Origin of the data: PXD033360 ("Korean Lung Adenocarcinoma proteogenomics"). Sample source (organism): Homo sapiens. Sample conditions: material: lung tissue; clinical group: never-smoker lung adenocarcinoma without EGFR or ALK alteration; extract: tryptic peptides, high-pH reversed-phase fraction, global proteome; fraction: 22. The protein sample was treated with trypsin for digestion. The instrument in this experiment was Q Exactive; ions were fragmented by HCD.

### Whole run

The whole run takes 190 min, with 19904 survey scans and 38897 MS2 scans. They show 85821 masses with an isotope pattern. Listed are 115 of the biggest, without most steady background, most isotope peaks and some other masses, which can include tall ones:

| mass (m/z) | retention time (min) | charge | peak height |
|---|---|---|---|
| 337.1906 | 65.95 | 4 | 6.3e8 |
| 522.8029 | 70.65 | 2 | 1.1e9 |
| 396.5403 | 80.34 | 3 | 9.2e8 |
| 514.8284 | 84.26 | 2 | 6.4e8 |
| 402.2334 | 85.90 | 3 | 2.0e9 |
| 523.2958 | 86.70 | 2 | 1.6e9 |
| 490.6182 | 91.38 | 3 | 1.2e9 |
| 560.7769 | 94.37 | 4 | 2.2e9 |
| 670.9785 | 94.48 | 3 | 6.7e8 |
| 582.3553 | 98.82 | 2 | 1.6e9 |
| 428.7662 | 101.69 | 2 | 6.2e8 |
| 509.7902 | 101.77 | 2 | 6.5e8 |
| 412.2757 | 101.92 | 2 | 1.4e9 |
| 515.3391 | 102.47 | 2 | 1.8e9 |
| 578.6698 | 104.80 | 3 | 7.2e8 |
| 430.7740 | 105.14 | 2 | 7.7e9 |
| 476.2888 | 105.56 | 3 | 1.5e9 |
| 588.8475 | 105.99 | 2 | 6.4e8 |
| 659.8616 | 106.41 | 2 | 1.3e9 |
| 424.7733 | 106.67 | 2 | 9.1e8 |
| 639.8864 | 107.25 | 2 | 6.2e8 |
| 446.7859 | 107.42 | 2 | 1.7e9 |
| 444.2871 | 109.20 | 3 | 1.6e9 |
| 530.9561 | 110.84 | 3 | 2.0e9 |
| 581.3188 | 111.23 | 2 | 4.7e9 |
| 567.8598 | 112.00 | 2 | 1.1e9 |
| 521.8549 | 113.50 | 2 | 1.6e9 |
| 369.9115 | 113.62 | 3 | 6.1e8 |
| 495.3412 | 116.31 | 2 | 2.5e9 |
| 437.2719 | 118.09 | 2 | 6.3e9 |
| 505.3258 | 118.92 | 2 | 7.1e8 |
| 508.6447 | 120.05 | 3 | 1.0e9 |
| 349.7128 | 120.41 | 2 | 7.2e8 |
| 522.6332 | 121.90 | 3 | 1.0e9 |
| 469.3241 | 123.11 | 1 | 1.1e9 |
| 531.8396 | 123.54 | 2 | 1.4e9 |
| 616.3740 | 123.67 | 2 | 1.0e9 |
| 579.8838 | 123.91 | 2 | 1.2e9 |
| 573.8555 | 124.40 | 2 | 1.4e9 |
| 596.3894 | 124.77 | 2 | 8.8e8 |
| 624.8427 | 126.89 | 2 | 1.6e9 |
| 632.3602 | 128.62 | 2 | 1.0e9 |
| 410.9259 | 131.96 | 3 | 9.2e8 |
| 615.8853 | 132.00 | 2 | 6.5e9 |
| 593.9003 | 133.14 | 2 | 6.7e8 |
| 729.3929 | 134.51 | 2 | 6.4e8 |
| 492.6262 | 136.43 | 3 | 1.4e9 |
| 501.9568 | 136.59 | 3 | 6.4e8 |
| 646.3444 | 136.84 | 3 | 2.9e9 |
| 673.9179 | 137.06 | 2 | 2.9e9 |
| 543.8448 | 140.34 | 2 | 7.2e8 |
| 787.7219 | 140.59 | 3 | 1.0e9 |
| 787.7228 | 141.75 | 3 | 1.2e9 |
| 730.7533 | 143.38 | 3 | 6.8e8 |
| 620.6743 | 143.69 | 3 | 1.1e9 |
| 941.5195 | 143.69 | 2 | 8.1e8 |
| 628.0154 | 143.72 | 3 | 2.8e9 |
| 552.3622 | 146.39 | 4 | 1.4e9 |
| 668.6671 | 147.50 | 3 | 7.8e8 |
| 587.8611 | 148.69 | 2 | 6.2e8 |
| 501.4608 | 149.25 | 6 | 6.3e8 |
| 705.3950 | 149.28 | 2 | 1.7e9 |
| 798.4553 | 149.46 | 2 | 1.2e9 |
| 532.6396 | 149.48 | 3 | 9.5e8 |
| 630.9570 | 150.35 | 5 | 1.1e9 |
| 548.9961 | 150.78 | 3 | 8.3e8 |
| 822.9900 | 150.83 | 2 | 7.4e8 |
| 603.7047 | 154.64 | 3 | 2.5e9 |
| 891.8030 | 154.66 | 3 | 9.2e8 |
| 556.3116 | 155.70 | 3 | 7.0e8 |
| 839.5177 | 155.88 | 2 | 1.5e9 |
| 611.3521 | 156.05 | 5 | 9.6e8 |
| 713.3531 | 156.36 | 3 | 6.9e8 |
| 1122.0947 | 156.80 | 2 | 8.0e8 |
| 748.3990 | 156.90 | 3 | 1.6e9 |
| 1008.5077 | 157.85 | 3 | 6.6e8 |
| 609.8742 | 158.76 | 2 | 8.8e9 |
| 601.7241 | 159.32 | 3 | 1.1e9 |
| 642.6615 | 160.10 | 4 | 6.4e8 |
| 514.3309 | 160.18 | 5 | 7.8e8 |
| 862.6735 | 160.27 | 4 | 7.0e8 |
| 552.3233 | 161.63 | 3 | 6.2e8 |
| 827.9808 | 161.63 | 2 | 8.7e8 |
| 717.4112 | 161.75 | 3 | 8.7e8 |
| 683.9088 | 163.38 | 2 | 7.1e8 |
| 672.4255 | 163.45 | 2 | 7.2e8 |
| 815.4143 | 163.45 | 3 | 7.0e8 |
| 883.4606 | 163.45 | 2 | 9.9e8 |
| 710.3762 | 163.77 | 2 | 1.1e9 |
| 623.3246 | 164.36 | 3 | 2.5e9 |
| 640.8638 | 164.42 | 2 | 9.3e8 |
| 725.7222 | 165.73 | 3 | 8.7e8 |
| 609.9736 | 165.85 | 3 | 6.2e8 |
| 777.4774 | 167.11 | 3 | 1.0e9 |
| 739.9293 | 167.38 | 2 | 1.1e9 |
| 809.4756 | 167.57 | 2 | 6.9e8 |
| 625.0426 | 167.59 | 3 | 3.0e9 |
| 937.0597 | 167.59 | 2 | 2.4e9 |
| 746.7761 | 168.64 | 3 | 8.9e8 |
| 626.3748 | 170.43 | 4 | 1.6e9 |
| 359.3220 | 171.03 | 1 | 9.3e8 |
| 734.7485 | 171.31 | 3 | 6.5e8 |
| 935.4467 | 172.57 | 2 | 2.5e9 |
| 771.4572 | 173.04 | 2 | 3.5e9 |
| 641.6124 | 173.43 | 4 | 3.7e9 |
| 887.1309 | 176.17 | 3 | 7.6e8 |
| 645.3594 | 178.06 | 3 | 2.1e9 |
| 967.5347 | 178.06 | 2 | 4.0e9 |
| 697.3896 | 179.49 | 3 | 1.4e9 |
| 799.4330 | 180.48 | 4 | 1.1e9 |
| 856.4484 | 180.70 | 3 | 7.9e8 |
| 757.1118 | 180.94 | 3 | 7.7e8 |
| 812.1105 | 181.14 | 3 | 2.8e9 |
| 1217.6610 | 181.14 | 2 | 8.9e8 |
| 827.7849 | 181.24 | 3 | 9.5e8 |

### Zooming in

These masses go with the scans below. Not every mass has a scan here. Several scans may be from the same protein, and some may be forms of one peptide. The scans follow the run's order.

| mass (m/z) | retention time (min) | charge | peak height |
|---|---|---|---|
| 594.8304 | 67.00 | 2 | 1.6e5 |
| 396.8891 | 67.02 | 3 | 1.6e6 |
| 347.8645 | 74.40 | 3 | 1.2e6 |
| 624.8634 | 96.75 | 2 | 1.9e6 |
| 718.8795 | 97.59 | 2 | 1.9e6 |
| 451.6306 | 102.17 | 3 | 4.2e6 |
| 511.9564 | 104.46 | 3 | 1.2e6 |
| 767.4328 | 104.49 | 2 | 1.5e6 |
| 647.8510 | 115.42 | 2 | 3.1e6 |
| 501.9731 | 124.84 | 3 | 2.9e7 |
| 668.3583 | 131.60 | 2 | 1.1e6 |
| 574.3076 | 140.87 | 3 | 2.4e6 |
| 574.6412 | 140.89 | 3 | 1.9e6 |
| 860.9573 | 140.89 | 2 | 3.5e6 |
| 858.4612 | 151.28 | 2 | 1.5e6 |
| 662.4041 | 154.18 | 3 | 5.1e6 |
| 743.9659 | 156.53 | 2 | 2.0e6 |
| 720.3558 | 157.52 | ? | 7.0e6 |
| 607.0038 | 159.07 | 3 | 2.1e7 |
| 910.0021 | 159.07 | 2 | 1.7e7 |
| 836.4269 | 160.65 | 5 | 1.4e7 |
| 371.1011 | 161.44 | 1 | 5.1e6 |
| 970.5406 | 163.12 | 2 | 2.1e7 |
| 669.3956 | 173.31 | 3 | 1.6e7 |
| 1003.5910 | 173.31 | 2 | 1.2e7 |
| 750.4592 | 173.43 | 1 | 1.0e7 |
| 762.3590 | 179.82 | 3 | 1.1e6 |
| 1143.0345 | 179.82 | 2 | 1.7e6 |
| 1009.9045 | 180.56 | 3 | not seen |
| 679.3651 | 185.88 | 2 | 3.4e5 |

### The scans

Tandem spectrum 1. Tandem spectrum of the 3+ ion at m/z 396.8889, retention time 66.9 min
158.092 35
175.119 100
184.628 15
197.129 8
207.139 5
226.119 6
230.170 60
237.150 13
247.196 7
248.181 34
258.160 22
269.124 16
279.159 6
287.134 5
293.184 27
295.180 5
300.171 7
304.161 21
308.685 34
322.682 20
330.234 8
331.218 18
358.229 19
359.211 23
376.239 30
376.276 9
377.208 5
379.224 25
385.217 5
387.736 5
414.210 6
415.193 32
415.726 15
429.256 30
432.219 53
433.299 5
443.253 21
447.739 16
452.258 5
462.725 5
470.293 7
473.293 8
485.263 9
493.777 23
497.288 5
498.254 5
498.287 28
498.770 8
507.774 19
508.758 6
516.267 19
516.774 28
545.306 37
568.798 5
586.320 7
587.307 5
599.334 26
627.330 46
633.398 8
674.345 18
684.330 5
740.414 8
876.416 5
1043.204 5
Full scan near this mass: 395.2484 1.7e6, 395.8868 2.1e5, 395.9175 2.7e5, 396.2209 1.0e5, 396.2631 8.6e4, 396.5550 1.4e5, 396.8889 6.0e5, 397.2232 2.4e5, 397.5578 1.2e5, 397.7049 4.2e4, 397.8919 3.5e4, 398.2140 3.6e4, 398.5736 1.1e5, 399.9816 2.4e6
Fragment assignments:
  175.12 y_1
  304.16 y_2
  432.22 y_3
  545.31 y_4
  674.35 y_5
  415.73 y_6^2+
  359.21 b_1
  258.16 b_2^2+
  322.68 b_3^2+
  379.22 b_4^2+
  443.25 b_5^2+
  507.77 b_6^2+
  158.09 y_1-NH3
  287.13 y_2-NH3
  414.21 y_3-H2O
  415.19 y_3-NH3
  498.29 b_2-NH3
  627.33 b_3-NH3
  740.41 b_4-NH3
  498.77 b_6-H2O^2+
  331.22 a_1
  230.17 cleaved tag
Top hit: [TMT6plex]-EREIQER
Confidence: strong
Runners-up: [TMT6plex]-ERELQER [very weak]
These differ only by I and L, which have the same mass.
Source protein: Tyrosine-protein kinase BAZ1B (BAZ1B, Q9UIG0) (or a close relative)

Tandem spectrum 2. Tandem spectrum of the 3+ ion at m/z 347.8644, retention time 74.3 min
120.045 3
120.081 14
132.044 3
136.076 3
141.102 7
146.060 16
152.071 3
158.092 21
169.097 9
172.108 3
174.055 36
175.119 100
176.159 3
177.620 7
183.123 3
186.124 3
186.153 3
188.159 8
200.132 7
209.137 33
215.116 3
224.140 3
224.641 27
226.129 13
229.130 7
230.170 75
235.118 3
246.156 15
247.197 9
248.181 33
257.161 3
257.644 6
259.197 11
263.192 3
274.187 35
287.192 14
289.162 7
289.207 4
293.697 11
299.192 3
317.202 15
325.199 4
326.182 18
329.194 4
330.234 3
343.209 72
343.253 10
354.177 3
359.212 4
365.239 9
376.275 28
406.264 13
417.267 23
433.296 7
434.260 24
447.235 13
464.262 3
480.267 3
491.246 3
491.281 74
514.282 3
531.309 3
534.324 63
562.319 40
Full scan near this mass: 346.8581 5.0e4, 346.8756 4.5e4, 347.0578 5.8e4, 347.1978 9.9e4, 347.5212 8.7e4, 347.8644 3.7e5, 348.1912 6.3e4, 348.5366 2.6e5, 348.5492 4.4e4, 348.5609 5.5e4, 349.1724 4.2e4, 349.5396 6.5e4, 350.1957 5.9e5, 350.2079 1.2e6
Fragment assignments:
  175.12 y_1
  246.16 y_2
  343.21 y_3
  172.11 y_3^2+
  480.27 y_4
  287.19 b_1
  434.26 b_2
  491.28 b_3
  562.32 b_4
  158.09 y_1-NH3
  229.13 y_2-NH3
  325.20 y_3-H2O
  326.18 y_3-NH3
  259.20 a_1
  406.26 a_2
  534.32 a_4
  141.10 int PA-CO
  169.10 int PA
  235.12 int HP
  120.08 imm. F
  230.17 cleaved tag
Top hit: [TMT6plex]-GFGAHPAR
Confidence: very strong
Source protein: Protein mono-ADP-ribosyltransferase PARP10 (PARP10, Q53GL7)

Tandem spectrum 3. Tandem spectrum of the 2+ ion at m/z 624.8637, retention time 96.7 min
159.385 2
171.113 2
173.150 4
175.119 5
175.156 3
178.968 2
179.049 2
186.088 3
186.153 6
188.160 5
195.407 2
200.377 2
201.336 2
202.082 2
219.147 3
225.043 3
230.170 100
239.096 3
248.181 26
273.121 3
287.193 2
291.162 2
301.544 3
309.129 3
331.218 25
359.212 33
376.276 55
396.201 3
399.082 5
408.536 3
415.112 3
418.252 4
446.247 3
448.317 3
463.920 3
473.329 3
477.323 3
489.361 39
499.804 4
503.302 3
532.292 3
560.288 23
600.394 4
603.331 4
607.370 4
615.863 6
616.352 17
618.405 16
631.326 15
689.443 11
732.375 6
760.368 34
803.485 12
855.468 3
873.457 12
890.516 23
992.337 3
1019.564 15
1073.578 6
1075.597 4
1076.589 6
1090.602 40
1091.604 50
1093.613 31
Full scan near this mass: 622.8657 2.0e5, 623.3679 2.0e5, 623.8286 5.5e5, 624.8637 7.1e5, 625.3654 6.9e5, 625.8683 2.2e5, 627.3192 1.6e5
Fragment assignments:
  376.28 y_1
  489.36 y_2
  618.41 y_3
  689.44 y_4
  803.49 y_5
  890.52 y_6
  359.21 b_1
  446.25 b_2
  560.29 b_3
  631.33 b_4
  760.37 b_5
  873.46 b_6
  600.39 y_3-H2O
  331.22 a_1
  418.25 a_2
  532.29 a_3
  603.33 a_4
  732.38 a_5
  615.86 precursor-H2O^2+
  616.35 precursor-NH3^2+
  186.09 int NA
  202.08 int SN
  273.12 int SNA
  230.17 cleaved tag
Top hit: [TMT6plex]-ESNAELK[TMT6plex]
Confidence: very strong
Source protein: Large ribosomal subunit protein uL22 (RPL17, P18621)

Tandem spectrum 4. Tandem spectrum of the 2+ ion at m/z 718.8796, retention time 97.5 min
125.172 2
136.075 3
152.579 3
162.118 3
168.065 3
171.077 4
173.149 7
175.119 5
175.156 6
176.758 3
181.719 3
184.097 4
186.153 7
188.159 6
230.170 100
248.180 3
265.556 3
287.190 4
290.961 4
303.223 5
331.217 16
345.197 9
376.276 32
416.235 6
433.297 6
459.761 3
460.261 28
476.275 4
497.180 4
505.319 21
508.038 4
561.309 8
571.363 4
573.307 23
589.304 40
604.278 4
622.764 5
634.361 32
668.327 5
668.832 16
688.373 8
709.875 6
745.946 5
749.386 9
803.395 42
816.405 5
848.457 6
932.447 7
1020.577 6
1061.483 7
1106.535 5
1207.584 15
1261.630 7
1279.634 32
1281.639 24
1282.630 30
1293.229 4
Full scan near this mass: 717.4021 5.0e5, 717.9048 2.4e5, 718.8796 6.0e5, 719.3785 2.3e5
Fragment assignments:
  376.28 y_1
  505.32 y_2
  634.36 y_3
  749.39 y_4
  848.46 y_5
  1106.54 y_7
  331.22 b_1
  460.26 b_2
  589.30 b_3
  688.37 b_4
  803.40 b_5
  932.45 b_6
  1061.48 b_7
  303.22 a_1
  561.31 a_3
  709.88 precursor-H2O^2+
  230.17 cleaved tag
Top hit: [TMT6plex]-TEEVDEEK[TMT6plex]
Confidence: very strong
Source protein: Tyrosine-protein kinase BAZ1B (BAZ1B, Q9UIG0)

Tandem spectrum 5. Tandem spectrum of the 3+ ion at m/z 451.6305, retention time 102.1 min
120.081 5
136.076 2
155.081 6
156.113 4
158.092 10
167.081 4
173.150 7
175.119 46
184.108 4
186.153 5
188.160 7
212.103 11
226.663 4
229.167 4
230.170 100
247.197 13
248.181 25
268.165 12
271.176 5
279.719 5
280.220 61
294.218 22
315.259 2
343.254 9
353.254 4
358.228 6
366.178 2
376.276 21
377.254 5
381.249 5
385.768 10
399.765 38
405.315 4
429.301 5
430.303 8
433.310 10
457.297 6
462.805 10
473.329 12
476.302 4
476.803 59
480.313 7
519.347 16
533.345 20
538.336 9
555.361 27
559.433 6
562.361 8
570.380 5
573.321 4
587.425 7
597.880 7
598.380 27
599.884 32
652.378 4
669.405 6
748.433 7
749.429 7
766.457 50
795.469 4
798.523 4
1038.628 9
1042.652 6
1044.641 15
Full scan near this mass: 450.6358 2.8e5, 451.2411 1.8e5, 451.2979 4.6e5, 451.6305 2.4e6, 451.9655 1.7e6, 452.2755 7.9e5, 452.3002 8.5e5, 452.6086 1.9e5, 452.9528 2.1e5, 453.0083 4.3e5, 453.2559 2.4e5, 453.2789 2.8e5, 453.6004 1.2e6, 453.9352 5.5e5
Fragment assignments:
  175.12 y_1
  555.36 y_5
  669.41 y_6
  766.46 y_7
  587.43 b_1
  294.22 b_1^2+
  798.52 b_3
  399.77 b_3^2+
  476.80 b_5^2+
  533.35 b_6^2+
  158.09 y_1-NH3
  271.18 y_2-NH3
  538.34 y_5-NH3
  652.38 y_6-NH3
  749.43 y_7-NH3
  559.43 a_1
  268.17 int PGL
  366.18 int PNPG
  381.25 int PGLI
  230.17 cleaved tag
Top hit: [TMT6plex]-K[TMT6plex]PNPGLIR
Confidence: very strong
Source protein: SH3 domain-containing protein 19 (SH3D19, Q5HYK7)

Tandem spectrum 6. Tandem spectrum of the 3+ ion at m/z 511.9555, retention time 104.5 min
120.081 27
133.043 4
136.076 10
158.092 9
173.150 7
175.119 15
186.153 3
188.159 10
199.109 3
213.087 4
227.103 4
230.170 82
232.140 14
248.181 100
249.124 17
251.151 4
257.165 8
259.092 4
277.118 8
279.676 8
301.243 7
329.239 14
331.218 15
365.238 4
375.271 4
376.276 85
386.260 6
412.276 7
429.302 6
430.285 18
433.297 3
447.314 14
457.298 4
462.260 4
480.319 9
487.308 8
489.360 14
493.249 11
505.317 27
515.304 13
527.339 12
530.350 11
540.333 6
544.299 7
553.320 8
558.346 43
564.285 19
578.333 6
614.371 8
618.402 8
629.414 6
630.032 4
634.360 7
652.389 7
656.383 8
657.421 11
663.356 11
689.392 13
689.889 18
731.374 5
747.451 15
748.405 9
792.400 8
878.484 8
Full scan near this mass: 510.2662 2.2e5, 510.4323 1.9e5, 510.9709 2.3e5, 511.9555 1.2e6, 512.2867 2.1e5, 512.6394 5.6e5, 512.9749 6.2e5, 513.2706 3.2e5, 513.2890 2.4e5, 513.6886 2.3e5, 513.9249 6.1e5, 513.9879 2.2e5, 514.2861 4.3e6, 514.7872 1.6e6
Fragment assignments:
  376.28 y_1
  505.32 y_2
  634.36 y_3
  748.41 y_4
  329.24 b_1
  430.29 b_2
  558.35 b_3
  487.31 y_2-H2O
  731.37 y_4-NH3
  412.28 b_2-H2O
  540.33 b_3-H2O
  301.24 a_1
  530.35 a_3
  230.17 cleaved tag
Top hit: [TMT6plex]-VTQVENEEK[TMT6plex]
Confidence: very strong
Source protein: Nuclear envelope integral membrane protein 1 (NEMP1, O14524)

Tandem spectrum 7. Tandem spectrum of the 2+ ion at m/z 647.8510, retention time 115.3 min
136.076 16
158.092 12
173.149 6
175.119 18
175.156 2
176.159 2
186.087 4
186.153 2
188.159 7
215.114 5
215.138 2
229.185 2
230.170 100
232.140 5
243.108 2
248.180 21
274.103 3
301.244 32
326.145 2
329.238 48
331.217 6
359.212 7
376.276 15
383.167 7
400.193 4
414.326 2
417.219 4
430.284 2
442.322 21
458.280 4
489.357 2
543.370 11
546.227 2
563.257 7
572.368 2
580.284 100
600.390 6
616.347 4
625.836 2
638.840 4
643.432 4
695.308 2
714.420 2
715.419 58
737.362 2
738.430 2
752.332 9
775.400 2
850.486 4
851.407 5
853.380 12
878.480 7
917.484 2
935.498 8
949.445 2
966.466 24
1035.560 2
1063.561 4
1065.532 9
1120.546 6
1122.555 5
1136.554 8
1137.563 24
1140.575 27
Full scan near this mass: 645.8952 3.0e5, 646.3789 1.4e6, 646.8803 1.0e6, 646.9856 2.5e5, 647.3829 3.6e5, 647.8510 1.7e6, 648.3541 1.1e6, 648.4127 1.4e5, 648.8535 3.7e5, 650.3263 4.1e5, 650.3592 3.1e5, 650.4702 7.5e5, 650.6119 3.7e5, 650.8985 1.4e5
Fragment assignments:
  175.12 y_1
  232.14 y_2
  417.22 y_4
  580.28 y_5
  695.31 y_6
  752.33 y_7
  853.38 y_8
  966.47 y_9
  329.24 b_1
  442.32 b_2
  543.37 b_3
  600.39 b_4
  715.42 b_5
  878.48 b_6
  935.50 b_7
  1063.56 b_8
  158.09 y_1-NH3
  215.11 y_2-NH3
  400.19 y_4-NH3
  563.26 y_5-NH3
  949.45 y_9-NH3
  917.48 b_7-H2O
  301.24 a_1
  414.33 a_2
  850.49 a_6
  1035.56 a_8
  638.84 precursor-H2O^2+
  186.09 int GQ
  215.14 int LT
  243.11 int GQG
  274.10 int TGD
  136.08 imm. Y
  230.17 cleaved tag
Top hit: [TMT6plex]-VLTGDYGQGR
Confidence: very strong
Source protein: Protein mono-ADP-ribosyltransferase PARP10 (PARP10, Q53GL7)

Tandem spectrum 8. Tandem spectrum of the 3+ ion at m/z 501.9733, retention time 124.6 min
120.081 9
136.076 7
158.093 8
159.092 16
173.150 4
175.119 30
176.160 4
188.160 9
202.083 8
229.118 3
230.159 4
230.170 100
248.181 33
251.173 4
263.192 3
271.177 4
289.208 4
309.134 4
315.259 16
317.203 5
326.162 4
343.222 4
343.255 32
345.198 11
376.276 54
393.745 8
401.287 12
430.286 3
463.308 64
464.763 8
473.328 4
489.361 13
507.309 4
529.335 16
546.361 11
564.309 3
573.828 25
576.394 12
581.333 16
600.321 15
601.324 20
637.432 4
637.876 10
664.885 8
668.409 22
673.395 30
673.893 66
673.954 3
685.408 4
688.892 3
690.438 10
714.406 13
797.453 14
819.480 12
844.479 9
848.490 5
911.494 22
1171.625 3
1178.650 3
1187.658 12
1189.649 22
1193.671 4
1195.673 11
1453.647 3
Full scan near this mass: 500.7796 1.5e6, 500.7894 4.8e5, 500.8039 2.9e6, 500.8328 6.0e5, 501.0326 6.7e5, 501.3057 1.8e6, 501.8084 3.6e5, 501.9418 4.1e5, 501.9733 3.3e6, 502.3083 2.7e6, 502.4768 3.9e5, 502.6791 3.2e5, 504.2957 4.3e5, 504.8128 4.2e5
Fragment assignments:
  376.28 y_1
  463.31 y_2
  576.39 y_3
  690.44 y_4
  819.48 y_5
  581.33 y_7^2+
  343.26 b_1
  529.34 b_2
  343.22 b_3^2+
  464.76 b_5^2+
  668.41 b_3-NH3
  797.45 b_4-NH3
  911.49 b_5-NH3
  315.26 a_1
  159.09 imm. W
  230.17 cleaved tag
Top hit: [TMT6plex]-LWRENLSK[TMT6plex]
Confidence: very strong
Source protein: Coatomer subunit beta' (COPB2, P35606)

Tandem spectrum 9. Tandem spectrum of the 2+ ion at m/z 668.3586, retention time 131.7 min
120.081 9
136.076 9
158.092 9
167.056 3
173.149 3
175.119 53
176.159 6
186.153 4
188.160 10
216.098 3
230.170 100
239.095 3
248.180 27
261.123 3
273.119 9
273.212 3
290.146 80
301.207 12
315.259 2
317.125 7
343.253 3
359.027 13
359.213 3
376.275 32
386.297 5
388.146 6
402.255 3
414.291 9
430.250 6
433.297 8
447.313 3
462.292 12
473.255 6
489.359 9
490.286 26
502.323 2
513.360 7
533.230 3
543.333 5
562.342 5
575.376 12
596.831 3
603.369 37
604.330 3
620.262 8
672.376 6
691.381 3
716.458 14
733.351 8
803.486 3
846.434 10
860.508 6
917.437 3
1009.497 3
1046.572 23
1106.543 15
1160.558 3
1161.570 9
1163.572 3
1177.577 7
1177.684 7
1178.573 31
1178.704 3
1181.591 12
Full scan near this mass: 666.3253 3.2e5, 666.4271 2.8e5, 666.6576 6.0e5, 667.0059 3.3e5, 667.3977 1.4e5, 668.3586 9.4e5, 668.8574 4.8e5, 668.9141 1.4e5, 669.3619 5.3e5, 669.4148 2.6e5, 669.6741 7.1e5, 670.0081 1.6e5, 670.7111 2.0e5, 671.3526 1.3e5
Fragment assignments:
  175.12 y_1
  290.15 y_2
  533.23 y_5
  620.26 y_6
  733.35 y_7
  846.43 y_8
  1009.50 y_9
  490.29 b_2
  603.37 b_3
  716.46 b_4
  803.49 b_5
  860.51 b_6
  1046.57 b_8
  158.09 y_1-NH3
  273.12 y_2-NH3
  388.15 y_3-NH3
  462.29 a_2
  575.38 a_3
  216.10 int SGA
  136.08 imm. Y
  230.17 cleaved tag
Top hit: [TMT6plex]-PYLISGADDR
Confidence: very strong
Source protein: Coatomer subunit beta' (COPB2, P35606)

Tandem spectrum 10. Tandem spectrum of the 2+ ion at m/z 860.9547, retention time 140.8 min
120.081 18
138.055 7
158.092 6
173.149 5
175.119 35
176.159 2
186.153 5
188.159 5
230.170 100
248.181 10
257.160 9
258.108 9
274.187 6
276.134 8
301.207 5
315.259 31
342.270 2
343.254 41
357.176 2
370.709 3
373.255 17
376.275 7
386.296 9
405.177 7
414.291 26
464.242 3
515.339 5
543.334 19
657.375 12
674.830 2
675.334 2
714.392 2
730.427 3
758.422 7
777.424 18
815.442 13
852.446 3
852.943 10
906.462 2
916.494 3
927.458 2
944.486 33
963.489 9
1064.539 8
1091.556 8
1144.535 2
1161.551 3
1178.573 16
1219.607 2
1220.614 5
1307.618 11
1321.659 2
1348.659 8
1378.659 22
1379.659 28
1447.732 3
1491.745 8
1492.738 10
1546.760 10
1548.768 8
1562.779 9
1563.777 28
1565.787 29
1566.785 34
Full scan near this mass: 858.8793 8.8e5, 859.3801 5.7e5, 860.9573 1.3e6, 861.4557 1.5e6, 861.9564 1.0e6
Fragment assignments:
  175.12 y_1
  274.19 y_2
  373.26 y_3
  777.42 y_6
  906.46 y_7
  963.49 y_8
  1064.54 y_9
  1178.57 y_10
  1307.62 y_11
  1378.66 y_12
  343.25 b_1
  414.29 b_2
  543.33 b_3
  657.38 b_4
  758.42 b_5
  815.44 b_6
  944.49 b_7
  1091.56 b_8
  1219.61 b_9
  1348.66 b_10
  1447.73 b_11
  158.09 y_1-NH3
  257.16 y_2-NH3
  1161.55 y_10-NH3
  927.46 b_7-NH3
  315.26 a_1
  386.30 a_2
  515.34 a_3
  730.43 a_5
  916.49 a_7
  852.45 precursor-NH3^2+
  258.11 int QE
  276.13 int FQ
  357.18 int QEV
  405.18 int EFQ
  120.08 imm. F
  230.17 cleaved tag
  1379.66 y_12 M+1
Top hit: [TMT6plex]-LAENTGEFQEVVR
Confidence: very strong
Source protein: Protein mono-ADP-ribosyltransferase PARP10 (PARP10, Q53GL7)

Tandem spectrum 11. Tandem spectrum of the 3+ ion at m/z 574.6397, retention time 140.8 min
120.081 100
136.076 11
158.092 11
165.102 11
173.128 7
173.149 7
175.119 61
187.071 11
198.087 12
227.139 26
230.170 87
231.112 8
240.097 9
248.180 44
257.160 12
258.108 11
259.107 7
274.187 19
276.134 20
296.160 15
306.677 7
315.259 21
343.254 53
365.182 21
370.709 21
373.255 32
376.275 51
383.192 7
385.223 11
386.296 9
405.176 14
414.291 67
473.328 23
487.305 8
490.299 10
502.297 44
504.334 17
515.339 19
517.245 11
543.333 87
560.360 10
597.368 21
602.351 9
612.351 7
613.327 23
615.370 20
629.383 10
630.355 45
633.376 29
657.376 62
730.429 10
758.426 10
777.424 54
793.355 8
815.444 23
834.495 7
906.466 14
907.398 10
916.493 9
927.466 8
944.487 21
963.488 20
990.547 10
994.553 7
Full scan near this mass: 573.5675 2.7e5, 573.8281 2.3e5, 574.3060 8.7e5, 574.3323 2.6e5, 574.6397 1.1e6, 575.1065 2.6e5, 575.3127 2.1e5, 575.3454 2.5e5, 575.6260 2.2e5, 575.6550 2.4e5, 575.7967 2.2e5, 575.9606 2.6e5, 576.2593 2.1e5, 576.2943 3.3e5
Fragment assignments:
  175.12 y_1
  274.19 y_2
  373.26 y_3
  502.30 y_4
  630.36 y_5
  777.42 y_6
  906.47 y_7
  963.49 y_8
  343.25 b_1
  414.29 b_2
  543.33 b_3
  657.38 b_4
  758.43 b_5
  815.44 b_6
  944.49 b_7
  158.09 y_1-NH3
  257.16 y_2-NH3
  612.35 y_5-H2O
  613.33 y_5-NH3
  306.68 y_5-H2O^2+
  927.47 b_7-NH3
  315.26 a_1
  386.30 a_2
  515.34 a_3
  629.38 a_4
  730.43 a_5
  916.49 a_7
  187.07 int GE
  240.10 int QE-H2O
  258.11 int QE
  276.13 int FQ
  405.18 int EFQ
  120.08 imm. F
  230.17 cleaved tag
Top hit: [TMT6plex]-LAENTGEFQEVVR at M+1
Confidence: very strong
Source protein: Protein mono-ADP-ribosyltransferase PARP10 (PARP10, Q53GL7)

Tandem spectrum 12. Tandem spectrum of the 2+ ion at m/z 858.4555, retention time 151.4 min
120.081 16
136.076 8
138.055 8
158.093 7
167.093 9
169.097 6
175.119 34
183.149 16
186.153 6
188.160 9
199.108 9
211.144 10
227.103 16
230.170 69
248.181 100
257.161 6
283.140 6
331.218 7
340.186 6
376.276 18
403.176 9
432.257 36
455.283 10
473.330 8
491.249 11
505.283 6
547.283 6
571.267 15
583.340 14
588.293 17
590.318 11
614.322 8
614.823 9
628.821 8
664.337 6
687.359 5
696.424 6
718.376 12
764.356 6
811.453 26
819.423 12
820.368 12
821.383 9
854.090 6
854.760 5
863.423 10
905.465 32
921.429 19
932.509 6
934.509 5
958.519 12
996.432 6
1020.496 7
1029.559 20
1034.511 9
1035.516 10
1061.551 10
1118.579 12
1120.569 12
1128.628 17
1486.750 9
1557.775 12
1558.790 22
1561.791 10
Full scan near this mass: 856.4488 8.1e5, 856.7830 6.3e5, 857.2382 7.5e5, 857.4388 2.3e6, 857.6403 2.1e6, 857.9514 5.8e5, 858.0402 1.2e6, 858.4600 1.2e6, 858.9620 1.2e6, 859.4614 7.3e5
Fragment assignments:
  175.12 y_1
  588.29 y_5
  687.36 y_6
  905.47 y_8
  1020.50 y_9
  455.28 b_2
  583.34 b_3
  696.42 b_4
  811.45 b_5
  958.52 b_6
  1029.56 b_7
  1128.63 b_8
  158.09 y_1-NH3
  403.18 y_3-NH3
  571.27 y_5-NH3
  283.14 int PAN
  120.08 imm. F
  230.17 cleaved tag
Top hit: [TMT6plex]-PQQIDFAVPANMR
Confidence: very strong
Source protein: Persulfide dioxygenase ETHE1, mitochondrial (ETHE1, O95571)

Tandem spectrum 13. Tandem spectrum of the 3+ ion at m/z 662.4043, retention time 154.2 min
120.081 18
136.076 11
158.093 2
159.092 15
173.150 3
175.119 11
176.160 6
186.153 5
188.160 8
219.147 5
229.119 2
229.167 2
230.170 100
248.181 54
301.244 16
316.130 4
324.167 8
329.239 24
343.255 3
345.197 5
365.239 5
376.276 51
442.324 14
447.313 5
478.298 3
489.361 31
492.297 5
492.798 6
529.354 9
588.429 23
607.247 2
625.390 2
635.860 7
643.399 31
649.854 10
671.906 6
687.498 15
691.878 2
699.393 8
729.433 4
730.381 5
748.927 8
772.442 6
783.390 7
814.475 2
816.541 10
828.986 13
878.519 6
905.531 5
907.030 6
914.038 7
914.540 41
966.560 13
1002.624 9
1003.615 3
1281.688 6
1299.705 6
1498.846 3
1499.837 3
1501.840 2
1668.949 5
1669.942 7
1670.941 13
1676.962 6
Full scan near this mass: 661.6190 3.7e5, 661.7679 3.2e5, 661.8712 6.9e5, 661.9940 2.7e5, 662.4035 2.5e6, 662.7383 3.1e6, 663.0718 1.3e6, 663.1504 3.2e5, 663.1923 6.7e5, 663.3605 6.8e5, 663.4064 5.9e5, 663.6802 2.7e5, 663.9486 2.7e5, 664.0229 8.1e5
Fragment assignments:
  376.28 y_1
  489.36 y_2
  588.43 y_3
  687.50 y_4
  816.54 y_5
  1002.62 y_6
  671.91 y_9^2+
  772.44 y_11^2+
  828.99 y_12^2+
  329.24 b_1
  442.32 b_2
  529.35 b_3
  643.40 b_4
  492.30 b_7^2+
  649.85 b_9^2+
  699.39 b_10^2+
  748.93 b_11^2+
  625.39 b_4-H2O
  966.56 b_7-NH3
  1281.69 b_9-NH3
  301.24 a_1
  229.12 int EV
  316.13 int WE
  159.09 imm. W
  230.17 cleaved tag
  492.80 b_7^2+ M+1
Top hit: [TMT6plex]-VLSNPSRWEVVLK[TMT6plex]
Confidence: very strong
Source protein: C-Maf-inducing protein (CMIP, Q8IY22)

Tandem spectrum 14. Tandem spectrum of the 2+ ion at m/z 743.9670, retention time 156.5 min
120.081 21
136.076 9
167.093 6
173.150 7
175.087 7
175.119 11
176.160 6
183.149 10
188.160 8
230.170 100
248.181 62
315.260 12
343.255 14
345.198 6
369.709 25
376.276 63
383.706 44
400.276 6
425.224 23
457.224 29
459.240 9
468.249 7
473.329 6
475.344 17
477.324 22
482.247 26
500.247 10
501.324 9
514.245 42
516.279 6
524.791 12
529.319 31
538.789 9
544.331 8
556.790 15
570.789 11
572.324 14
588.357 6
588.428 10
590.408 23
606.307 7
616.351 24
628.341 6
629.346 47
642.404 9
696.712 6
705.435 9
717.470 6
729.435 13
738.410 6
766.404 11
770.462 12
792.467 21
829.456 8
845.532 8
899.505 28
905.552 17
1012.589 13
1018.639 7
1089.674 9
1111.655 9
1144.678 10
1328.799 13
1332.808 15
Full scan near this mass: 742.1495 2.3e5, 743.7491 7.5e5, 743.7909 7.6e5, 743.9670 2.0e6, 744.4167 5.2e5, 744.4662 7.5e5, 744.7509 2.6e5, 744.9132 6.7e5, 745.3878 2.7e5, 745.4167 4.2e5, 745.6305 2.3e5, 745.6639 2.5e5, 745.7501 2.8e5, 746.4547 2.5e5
Fragment assignments:
  376.28 y_1
  475.34 y_2
  588.43 y_3
  717.47 y_4
  845.53 y_5
  544.33 y_7^2+
  1144.68 y_8
  343.26 b_1
  400.28 b_2
  529.32 b_3
  642.40 b_4
  770.46 b_5
  899.51 b_6
  1012.59 b_7
  1111.66 b_8
  315.26 a_1
  501.32 a_3
  230.17 cleaved tag
Top hit: [TMT6plex]-LGEIQEIVK[TMT6plex]
Confidence: very strong
Source protein: Coatomer subunit beta' (COPB2, P35606)

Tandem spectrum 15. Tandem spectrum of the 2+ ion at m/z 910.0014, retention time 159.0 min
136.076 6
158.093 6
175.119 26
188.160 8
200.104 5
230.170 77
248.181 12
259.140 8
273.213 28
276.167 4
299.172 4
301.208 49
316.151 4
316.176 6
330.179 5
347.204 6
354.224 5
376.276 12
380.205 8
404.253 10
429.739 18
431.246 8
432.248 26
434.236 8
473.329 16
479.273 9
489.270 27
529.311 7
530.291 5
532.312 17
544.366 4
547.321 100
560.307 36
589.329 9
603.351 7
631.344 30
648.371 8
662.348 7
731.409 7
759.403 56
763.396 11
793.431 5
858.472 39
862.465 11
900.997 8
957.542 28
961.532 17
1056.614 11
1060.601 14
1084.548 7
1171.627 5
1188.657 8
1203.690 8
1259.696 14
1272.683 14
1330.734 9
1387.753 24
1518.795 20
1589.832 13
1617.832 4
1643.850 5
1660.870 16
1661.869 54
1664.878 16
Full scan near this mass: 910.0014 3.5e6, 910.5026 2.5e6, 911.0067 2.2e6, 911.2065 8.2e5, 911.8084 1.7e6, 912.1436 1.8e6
Fragment assignments:
  175.12 y_1
  276.17 y_2
  347.20 y_3
  434.24 y_4
  547.32 y_5
  662.35 y_6
  763.40 y_7
  862.47 y_8
  961.53 y_9
  1060.60 y_10
  1188.66 y_11
  1259.70 y_12
  1330.73 y_13
  1387.75 y_14
  1518.80 y_15
  301.21 b_1
  432.25 b_2
  489.27 b_3
  560.31 b_4
  631.34 b_5
  759.40 b_6
  858.47 b_7
  957.54 b_8
  1056.61 b_9
  1272.68 b_11
  158.09 y_1-NH3
  259.14 y_2-NH3
  330.18 y_3-NH3
  529.31 y_5-H2O
  530.29 y_5-NH3
  1171.63 y_11-NH3
  273.21 a_1
  404.25 a_2
  532.31 a_4
  603.35 a_5
  731.41 a_6
  901.00 precursor-H2O^2+
  200.10 int AQ
  299.17 int AQV
  316.15 int VTD
  230.17 cleaved tag
Top hit: [TMT6plex]-AMGAAQVVVTDLSATR
Confidence: very strong
Source protein: Sorbitol dehydrogenase (SORD, Q00796)

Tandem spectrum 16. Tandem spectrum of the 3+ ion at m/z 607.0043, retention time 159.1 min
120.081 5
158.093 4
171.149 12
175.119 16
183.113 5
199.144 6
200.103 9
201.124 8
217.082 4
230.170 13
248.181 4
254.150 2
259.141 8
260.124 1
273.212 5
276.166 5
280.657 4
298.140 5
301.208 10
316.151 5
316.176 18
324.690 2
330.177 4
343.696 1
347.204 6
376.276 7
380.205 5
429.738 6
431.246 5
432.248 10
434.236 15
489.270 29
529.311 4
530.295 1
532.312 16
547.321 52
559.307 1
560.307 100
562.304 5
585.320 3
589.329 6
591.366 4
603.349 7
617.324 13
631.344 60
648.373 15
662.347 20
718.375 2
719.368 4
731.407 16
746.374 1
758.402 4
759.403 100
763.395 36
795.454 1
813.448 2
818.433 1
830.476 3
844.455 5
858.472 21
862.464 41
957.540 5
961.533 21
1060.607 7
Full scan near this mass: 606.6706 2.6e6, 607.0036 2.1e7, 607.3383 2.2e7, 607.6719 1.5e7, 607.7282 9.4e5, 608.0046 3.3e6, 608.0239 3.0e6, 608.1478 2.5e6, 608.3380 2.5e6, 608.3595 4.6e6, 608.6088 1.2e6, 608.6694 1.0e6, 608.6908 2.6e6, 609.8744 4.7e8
Same neutral mass as scan 15, in a different charge state and at about the same time. The peaks in common include that scan's y_3, y_4, y_5, y_6, y_7, y_8, y_9 and y_10.
Fragment assignments:
  175.12 y_1
  276.17 y_2
  347.20 y_3
  434.24 y_4
  547.32 y_5
  662.35 y_6
  763.40 y_7
  862.46 y_8
  961.53 y_9
  1060.61 y_10
  301.21 b_1
  432.25 b_2
  489.27 b_3
  560.31 b_4
  631.34 b_5
  759.40 b_6
  858.47 b_7
  957.54 b_8
  158.09 y_1-NH3
  259.14 y_2-NH3
  330.18 y_3-NH3
  529.31 y_5-H2O
  530.30 y_5-NH3
  746.37 y_7-NH3
  844.46 y_8-H2O
  273.21 a_1
  532.31 a_4
  603.35 a_5
  731.41 a_6
  830.48 a_7
  171.15 int VV-CO
  183.11 int VT-H2O
  199.14 int VV
  200.10 int AQ
  201.12 int VT
  217.08 int TD
  260.12 int SAT
  298.14 int VTD-H2O
  316.15 int VTD
  230.17 cleaved tag
Top hit: [TMT6plex]-AMGAAQVVVTDLSATR
Confidence: very strong
Source protein: Sorbitol dehydrogenase (SORD, Q00796)

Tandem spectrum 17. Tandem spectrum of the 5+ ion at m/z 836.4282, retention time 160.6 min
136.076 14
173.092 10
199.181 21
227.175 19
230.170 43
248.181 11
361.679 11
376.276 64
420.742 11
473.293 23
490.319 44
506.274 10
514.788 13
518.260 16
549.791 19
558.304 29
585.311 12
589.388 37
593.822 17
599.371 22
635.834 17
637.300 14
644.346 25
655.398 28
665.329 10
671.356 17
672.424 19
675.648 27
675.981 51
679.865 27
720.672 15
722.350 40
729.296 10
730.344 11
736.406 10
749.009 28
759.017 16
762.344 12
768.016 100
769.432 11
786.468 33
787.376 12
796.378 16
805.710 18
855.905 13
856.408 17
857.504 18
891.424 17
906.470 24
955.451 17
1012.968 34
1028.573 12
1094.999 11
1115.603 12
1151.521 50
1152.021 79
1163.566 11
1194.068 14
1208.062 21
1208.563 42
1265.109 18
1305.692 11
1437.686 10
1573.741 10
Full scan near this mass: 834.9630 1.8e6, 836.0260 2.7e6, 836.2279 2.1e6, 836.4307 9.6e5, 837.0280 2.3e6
Fragment assignments:
  376.28 y_1
  490.32 y_2
  589.39 y_3
  518.26 b_2
  665.33 b_3
  722.35 b_4
  906.47 b_6
  1163.57 b_8
  1573.74 b_11
  787.38 b_11^2+
  855.91 b_12^2+
  891.42 b_13^2+
  955.45 b_14^2+
  637.30 b_14^3+
  1012.97 b_15^2+
  675.65 b_15^3+
  749.01 b_17^3+
  1151.52 b_18^2+
  768.02 b_18^3+
  1208.06 b_19^2+
  805.71 b_19^3+
  473.29 y_2-NH3
  672.42 y_4-CH4SO
  786.47 y_5-CH4SO
  857.50 y_6-CH4SO
  1028.57 y_8-CH4SO
  1115.60 y_9-CH4SO
  173.09 int AT
  199.18 int LL-CO
  227.18 int LL
  136.08 imm. Y
  230.17 cleaved tag
  675.98 b_15^3+ M+1
  856.41 b_12^2+ M+1
  1152.02 b_18^2+ M+1
  1208.56 b_19^2+ M+1
Top hit: [TMT6plex]-C[Carbamidomethyl]QFGLAQEC[Carbamidomethyl]LHHAQDYGGLLLLATASGNANM[Oxidation]VNK[TMT6plex] at M+2
Confidence: strong
Source protein: Coatomer subunit beta' (COPB2, P35606)

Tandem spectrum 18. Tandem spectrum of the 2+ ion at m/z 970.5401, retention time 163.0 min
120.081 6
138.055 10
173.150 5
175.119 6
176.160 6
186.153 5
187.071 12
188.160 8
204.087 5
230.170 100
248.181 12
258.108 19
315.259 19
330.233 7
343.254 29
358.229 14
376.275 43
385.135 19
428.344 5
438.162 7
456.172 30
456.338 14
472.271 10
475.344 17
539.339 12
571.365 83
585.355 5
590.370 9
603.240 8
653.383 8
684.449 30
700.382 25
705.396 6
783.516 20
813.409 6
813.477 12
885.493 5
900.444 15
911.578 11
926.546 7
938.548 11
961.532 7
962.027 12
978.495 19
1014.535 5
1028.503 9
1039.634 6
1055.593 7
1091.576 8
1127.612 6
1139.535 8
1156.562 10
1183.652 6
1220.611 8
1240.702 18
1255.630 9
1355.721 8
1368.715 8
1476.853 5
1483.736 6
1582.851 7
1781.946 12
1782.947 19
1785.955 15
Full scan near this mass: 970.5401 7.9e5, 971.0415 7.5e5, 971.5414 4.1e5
Fragment assignments:
  175.12 y_1
  885.49 y_8
  1014.54 y_9
  1127.61 y_10
  1240.70 y_11
  1355.72 y_12
  1582.85 y_14
  358.23 b_1
  472.27 b_2
  585.36 b_3
  700.38 b_4
  926.55 b_6
  1055.59 b_7
  1183.65 b_8
  330.23 a_1
  961.53 precursor-H2O^2+
  962.03 precursor-NH3^2+
  230.17 cleaved tag
Top hit: [TMT6plex]-QNLDLLEQLQVANGR
Confidence: very strong
Source protein: TBC1 domain family member 1 (TBC1D1, Q86TI0)
Probable co-eluting peptide: [TMT6plex]-LLDLVQQSC[Carbamidomethyl]NYK[TMT6plex], charge 2, m/z 970.04; its peaks: y_1 376.28, b_2 456.34, y_2 539.34, b_3 571.37, y_3 653.38, b_4 684.45, b_5 783.52, y_4 813.41, y_5 900.44, b_6 911.58, y_6 1028.50, b_7 1039.63, y_7 1156.56, y_8 1255.63, y_9 1368.72, y_10 1483.74

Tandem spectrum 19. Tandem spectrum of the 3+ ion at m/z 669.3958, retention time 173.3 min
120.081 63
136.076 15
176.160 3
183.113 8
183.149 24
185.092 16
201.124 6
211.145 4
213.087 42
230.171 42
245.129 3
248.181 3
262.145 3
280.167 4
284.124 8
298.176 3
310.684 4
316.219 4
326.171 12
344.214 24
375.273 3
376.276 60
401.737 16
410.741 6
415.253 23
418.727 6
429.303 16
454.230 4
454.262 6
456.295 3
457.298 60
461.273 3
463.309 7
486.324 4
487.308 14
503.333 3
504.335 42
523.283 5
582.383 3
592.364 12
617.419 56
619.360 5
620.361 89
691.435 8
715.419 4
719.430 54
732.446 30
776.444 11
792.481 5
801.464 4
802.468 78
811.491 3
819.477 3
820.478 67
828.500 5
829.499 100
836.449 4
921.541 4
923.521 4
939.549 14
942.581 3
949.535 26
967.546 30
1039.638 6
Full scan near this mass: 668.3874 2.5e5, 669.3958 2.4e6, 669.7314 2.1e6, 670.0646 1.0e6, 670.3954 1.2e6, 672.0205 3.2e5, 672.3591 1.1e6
Fragment assignments:
  376.28 y_1
  504.34 y_2
  617.42 y_3
  732.45 y_4
  829.50 y_5
  415.25 y_5^2+
  942.58 y_6
  1039.64 y_7
  344.21 b_1
  457.30 b_2
  620.36 b_3
  719.43 b_4
  820.48 b_5
  967.55 b_6
  486.32 y_2-H2O
  487.31 y_2-NH3
  715.42 y_4-NH3
  811.49 y_5-H2O
  802.47 b_5-H2O
  949.54 b_6-H2O
  316.22 a_1
  429.30 a_2
  592.36 a_3
  691.44 a_4
  792.48 a_5
  939.55 a_6
  183.11 int VT-H2O
  183.15 int PI-CO
  185.09 int PD-CO
  201.12 int VT
  211.15 int PI
  213.09 int PD
  245.13 int FP
  326.17 int IPD
  454.23 int PDLQ
  120.08 imm. F
  136.08 imm. Y
  230.17 cleaved tag
Top hit: [TMT6plex]-NLYVTFPIPDLQK[TMT6plex]
Confidence: very strong
Source protein: Insulin-degrading enzyme (IDE, P14735)

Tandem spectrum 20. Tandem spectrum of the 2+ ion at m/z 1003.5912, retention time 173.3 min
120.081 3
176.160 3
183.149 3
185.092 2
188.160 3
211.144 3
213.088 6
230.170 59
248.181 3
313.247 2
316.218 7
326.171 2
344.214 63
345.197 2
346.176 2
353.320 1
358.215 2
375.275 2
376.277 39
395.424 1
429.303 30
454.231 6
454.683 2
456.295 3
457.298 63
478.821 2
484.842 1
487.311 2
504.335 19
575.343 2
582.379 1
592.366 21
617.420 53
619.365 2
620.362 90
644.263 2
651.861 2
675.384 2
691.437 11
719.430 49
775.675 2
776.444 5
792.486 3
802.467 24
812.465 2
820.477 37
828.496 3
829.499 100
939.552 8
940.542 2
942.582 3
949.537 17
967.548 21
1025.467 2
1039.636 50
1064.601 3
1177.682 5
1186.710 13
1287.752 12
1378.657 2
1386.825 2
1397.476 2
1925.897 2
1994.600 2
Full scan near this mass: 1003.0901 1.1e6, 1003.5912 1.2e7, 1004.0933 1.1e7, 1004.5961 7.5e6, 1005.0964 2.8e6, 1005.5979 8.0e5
The same neutral mass as scan 19, in a different charge state and at about the same time. Recurring here: that scan's b_5, b_6, y_1, y_2, y_3, y_5, y_6 and y_7.
Fragment assignments:
  376.28 y_1
  504.34 y_2
  617.42 y_3
  829.50 y_5
  942.58 y_6
  1039.64 y_7
  1186.71 y_8
  1287.75 y_9
  1386.83 y_10
  344.21 b_1
  457.30 b_2
  620.36 b_3
  719.43 b_4
  820.48 b_5
  967.55 b_6
  1064.60 b_7
  1177.68 b_8
  487.31 y_2-NH3
  812.47 y_5-NH3
  802.47 b_5-H2O
  949.54 b_6-H2O
  316.22 a_1
  429.30 a_2
  592.37 a_3
  691.44 a_4
  792.49 a_5
  939.55 a_6
  183.15 int PI-CO
  185.09 int PD-CO
  211.14 int PI
  213.09 int PD
  326.17 int IPD
  346.18 int TFP
  358.22 int FPI
  454.23 int PDLQ
  120.08 imm. F
  230.17 cleaved tag
Top hit: [TMT6plex]-NLYVTFPIPDLQK[TMT6plex]
Confidence: very strong
Source protein: Insulin-degrading enzyme (IDE, P14735)

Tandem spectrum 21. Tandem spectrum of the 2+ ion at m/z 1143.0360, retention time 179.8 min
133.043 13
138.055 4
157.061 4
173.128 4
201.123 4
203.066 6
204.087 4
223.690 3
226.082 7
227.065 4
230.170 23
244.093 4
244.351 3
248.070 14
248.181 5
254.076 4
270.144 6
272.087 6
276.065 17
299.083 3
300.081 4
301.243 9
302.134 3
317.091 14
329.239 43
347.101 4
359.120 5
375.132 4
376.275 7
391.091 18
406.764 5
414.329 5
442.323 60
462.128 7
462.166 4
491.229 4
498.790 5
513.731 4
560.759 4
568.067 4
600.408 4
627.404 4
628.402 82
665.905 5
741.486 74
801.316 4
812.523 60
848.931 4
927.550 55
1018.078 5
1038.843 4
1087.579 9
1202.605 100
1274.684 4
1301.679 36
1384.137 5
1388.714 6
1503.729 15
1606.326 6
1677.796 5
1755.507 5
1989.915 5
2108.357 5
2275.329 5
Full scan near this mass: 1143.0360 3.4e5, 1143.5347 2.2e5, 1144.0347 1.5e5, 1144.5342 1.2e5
Fragment assignments:
  329.24 b_1
  442.32 b_2
  628.40 b_3
  741.49 b_4
  812.52 b_5
  927.55 b_6
  1087.58 b_7
  1202.61 b_8
  1301.68 b_9
  1388.71 b_10
  1503.73 b_11
  1677.80 b_13
  301.24 a_1
  414.33 a_2
  600.41 a_3
  173.13 int SL-CO
  201.12 int SL
  203.07 int SD
  248.07 int SC[Carbamidomethyl]
  276.07 int DC[Carbamidomethyl]
  302.13 int DVS
  347.10 int ADC[Carbamidomethyl]
  375.13 int C[Carbamidomethyl]DV
  391.09 int DC[Carbamidomethyl]D
  462.13 int ADC[Carbamidomethyl]D
  462.17 int C[Carbamidomethyl]DVS
  133.04 imm. C(cam)
  230.17 cleaved tag
Top hit: [TMT6plex]-VLWLADC[Carbamidomethyl]DVSDSSC[Carbamidomethyl]SSLAA
Confidence: very strong
Source protein: Ribonuclease inhibitor (RNH1, P13489)

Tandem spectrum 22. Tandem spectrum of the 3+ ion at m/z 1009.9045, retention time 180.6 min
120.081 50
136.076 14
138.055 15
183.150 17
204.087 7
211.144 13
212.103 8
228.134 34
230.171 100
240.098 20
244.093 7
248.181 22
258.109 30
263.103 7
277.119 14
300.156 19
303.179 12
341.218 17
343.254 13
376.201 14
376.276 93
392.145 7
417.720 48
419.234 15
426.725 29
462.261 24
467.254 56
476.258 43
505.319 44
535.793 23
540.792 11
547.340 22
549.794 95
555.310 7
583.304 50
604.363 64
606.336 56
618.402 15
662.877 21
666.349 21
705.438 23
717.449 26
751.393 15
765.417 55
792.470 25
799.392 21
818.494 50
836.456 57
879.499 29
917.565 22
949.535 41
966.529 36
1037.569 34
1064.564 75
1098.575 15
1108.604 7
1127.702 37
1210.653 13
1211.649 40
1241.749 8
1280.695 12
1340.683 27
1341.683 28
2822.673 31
Fragment assignments:
  376.28 y_1
  547.34 y_3
  604.36 y_4
  717.45 y_5
  818.49 y_6
  917.57 y_7
  1127.70 y_9
  1241.75 y_10
  583.30 b_3
  751.39 b_5
  376.20 b_5^2+
  426.73 b_6^2+
  476.26 b_7^2+
  1098.58 b_8
  549.79 b_8^2+
  606.34 b_9^2+
  662.88 b_10^2+
  417.72 b_6-H2O^2+
  467.25 b_7-H2O^2+
  540.79 b_8-H2O^2+
  555.31 a_3
  183.15 int PL-CO
  211.14 int PL
  212.10 int NP
  228.13 int LN
  120.08 imm. F
  230.17 cleaved tag
Top hit: [TMT6plex]-ESHPATVFILFSDLNPLVTLGGNK[TMT6plex]
Confidence: very strong
Source protein: NAD-capped RNA hydrolase NUDT12 (NUDT12, Q9BQG2)

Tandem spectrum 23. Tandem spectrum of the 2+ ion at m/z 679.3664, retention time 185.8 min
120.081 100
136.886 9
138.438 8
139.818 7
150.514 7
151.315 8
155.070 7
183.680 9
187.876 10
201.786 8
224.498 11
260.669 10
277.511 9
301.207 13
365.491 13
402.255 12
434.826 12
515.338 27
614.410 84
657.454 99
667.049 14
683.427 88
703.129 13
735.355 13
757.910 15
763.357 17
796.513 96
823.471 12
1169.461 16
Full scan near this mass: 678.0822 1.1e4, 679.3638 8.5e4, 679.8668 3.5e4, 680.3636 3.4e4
Fragment assignments: nothing assigned
Top hit: unknown

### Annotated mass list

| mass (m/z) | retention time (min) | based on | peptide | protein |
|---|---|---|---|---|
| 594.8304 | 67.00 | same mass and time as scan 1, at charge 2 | [TMT6plex]-EREIQER | BAZ1B (or a close relative) |
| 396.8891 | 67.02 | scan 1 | [TMT6plex]-EREIQER | BAZ1B (or a close relative) |
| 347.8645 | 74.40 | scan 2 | [TMT6plex]-GFGAHPAR | PARP10 |
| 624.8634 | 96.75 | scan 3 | [TMT6plex]-ESNAELK[TMT6plex] | RPL17 |
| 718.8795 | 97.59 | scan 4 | [TMT6plex]-TEEVDEEK[TMT6plex] | BAZ1B |
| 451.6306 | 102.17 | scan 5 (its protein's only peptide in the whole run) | [TMT6plex]-K[TMT6plex]PNPGLIR | SH3D19 (rests on one peptide) |
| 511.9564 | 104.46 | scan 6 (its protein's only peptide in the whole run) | [TMT6plex]-VTQVENEEK[TMT6plex] | NEMP1 (rests on one peptide) |
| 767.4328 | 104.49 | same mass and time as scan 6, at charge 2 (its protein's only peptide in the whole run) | [TMT6plex]-VTQVENEEK[TMT6plex] | NEMP1 (rests on one peptide) |
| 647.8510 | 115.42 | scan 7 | [TMT6plex]-VLTGDYGQGR | PARP10 |
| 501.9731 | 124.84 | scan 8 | [TMT6plex]-LWRENLSK[TMT6plex] | COPB2 |
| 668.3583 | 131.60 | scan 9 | [TMT6plex]-PYLISGADDR | COPB2 |
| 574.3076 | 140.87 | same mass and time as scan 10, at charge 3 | [TMT6plex]-LAENTGEFQEVVR | PARP10 |
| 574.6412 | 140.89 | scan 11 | [TMT6plex]-LAENTGEFQEVVR at M+1 | PARP10 |
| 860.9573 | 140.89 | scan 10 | [TMT6plex]-LAENTGEFQEVVR | PARP10 |
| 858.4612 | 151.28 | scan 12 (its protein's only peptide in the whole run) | [TMT6plex]-PQQIDFAVPANMR | ETHE1 (rests on one peptide) |
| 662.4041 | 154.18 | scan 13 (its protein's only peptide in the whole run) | [TMT6plex]-VLSNPSRWEVVLK[TMT6plex] | CMIP (rests on one peptide) |
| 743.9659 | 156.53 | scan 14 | [TMT6plex]-LGEIQEIVK[TMT6plex] | COPB2 |
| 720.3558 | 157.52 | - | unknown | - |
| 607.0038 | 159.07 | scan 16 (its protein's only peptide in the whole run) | [TMT6plex]-AMGAAQVVVTDLSATR | SORD (rests on one peptide) |
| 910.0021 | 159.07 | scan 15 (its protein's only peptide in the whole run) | [TMT6plex]-AMGAAQVVVTDLSATR | SORD (rests on one peptide) |
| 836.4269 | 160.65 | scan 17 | [TMT6plex]-C[Carbamidomethyl]QFGLAQEC[Carbamidomethyl]LHHAQDYGGLLLLATASGNANM[Oxidation]VNK[TMT6plex] at M+2 | COPB2 |
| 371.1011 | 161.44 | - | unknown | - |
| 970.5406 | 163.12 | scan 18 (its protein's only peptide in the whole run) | [TMT6plex]-QNLDLLEQLQVANGR | TBC1D1 (rests on one peptide) |
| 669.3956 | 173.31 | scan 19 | [TMT6plex]-NLYVTFPIPDLQK[TMT6plex] | IDE |
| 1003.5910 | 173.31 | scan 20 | [TMT6plex]-NLYVTFPIPDLQK[TMT6plex] | IDE |
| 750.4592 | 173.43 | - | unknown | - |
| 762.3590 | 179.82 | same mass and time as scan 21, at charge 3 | [TMT6plex]-VLWLADC[Carbamidomethyl]DVSDSSC[Carbamidomethyl]SSLAA | RNH1 |
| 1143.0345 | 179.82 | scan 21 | [TMT6plex]-VLWLADC[Carbamidomethyl]DVSDSSC[Carbamidomethyl]SSLAA | RNH1 |
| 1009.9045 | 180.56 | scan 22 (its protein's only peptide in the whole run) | [TMT6plex]-ESHPATVFILFSDLNPLVTLGGNK[TMT6plex] | NUDT12 (rests on one peptide) |
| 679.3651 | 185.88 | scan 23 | unknown | - |

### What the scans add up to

- Scans 1 and 4: 2 peptides of Tyrosine-protein kinase BAZ1B (BAZ1B, Q9UIG0). These scans cover residues 855-861 and 1130-1137 of its 1483 residues. 1 of the peptides could also come from a close relative.
- Scans 2, 7, 10 and 11: 3 peptides of Protein mono-ADP-ribosyltransferase PARP10 (PARP10, Q53GL7). These scans cover residues 773-780, 823-835 and 948-957 of its 1025 residues.
- Scans 8, 9, 14 and 17: 4 peptides of Coatomer subunit beta' (COPB2, P35606). These scans cover residues 200-209, 517-525, 681-714 and 772-779 of its 906 residues.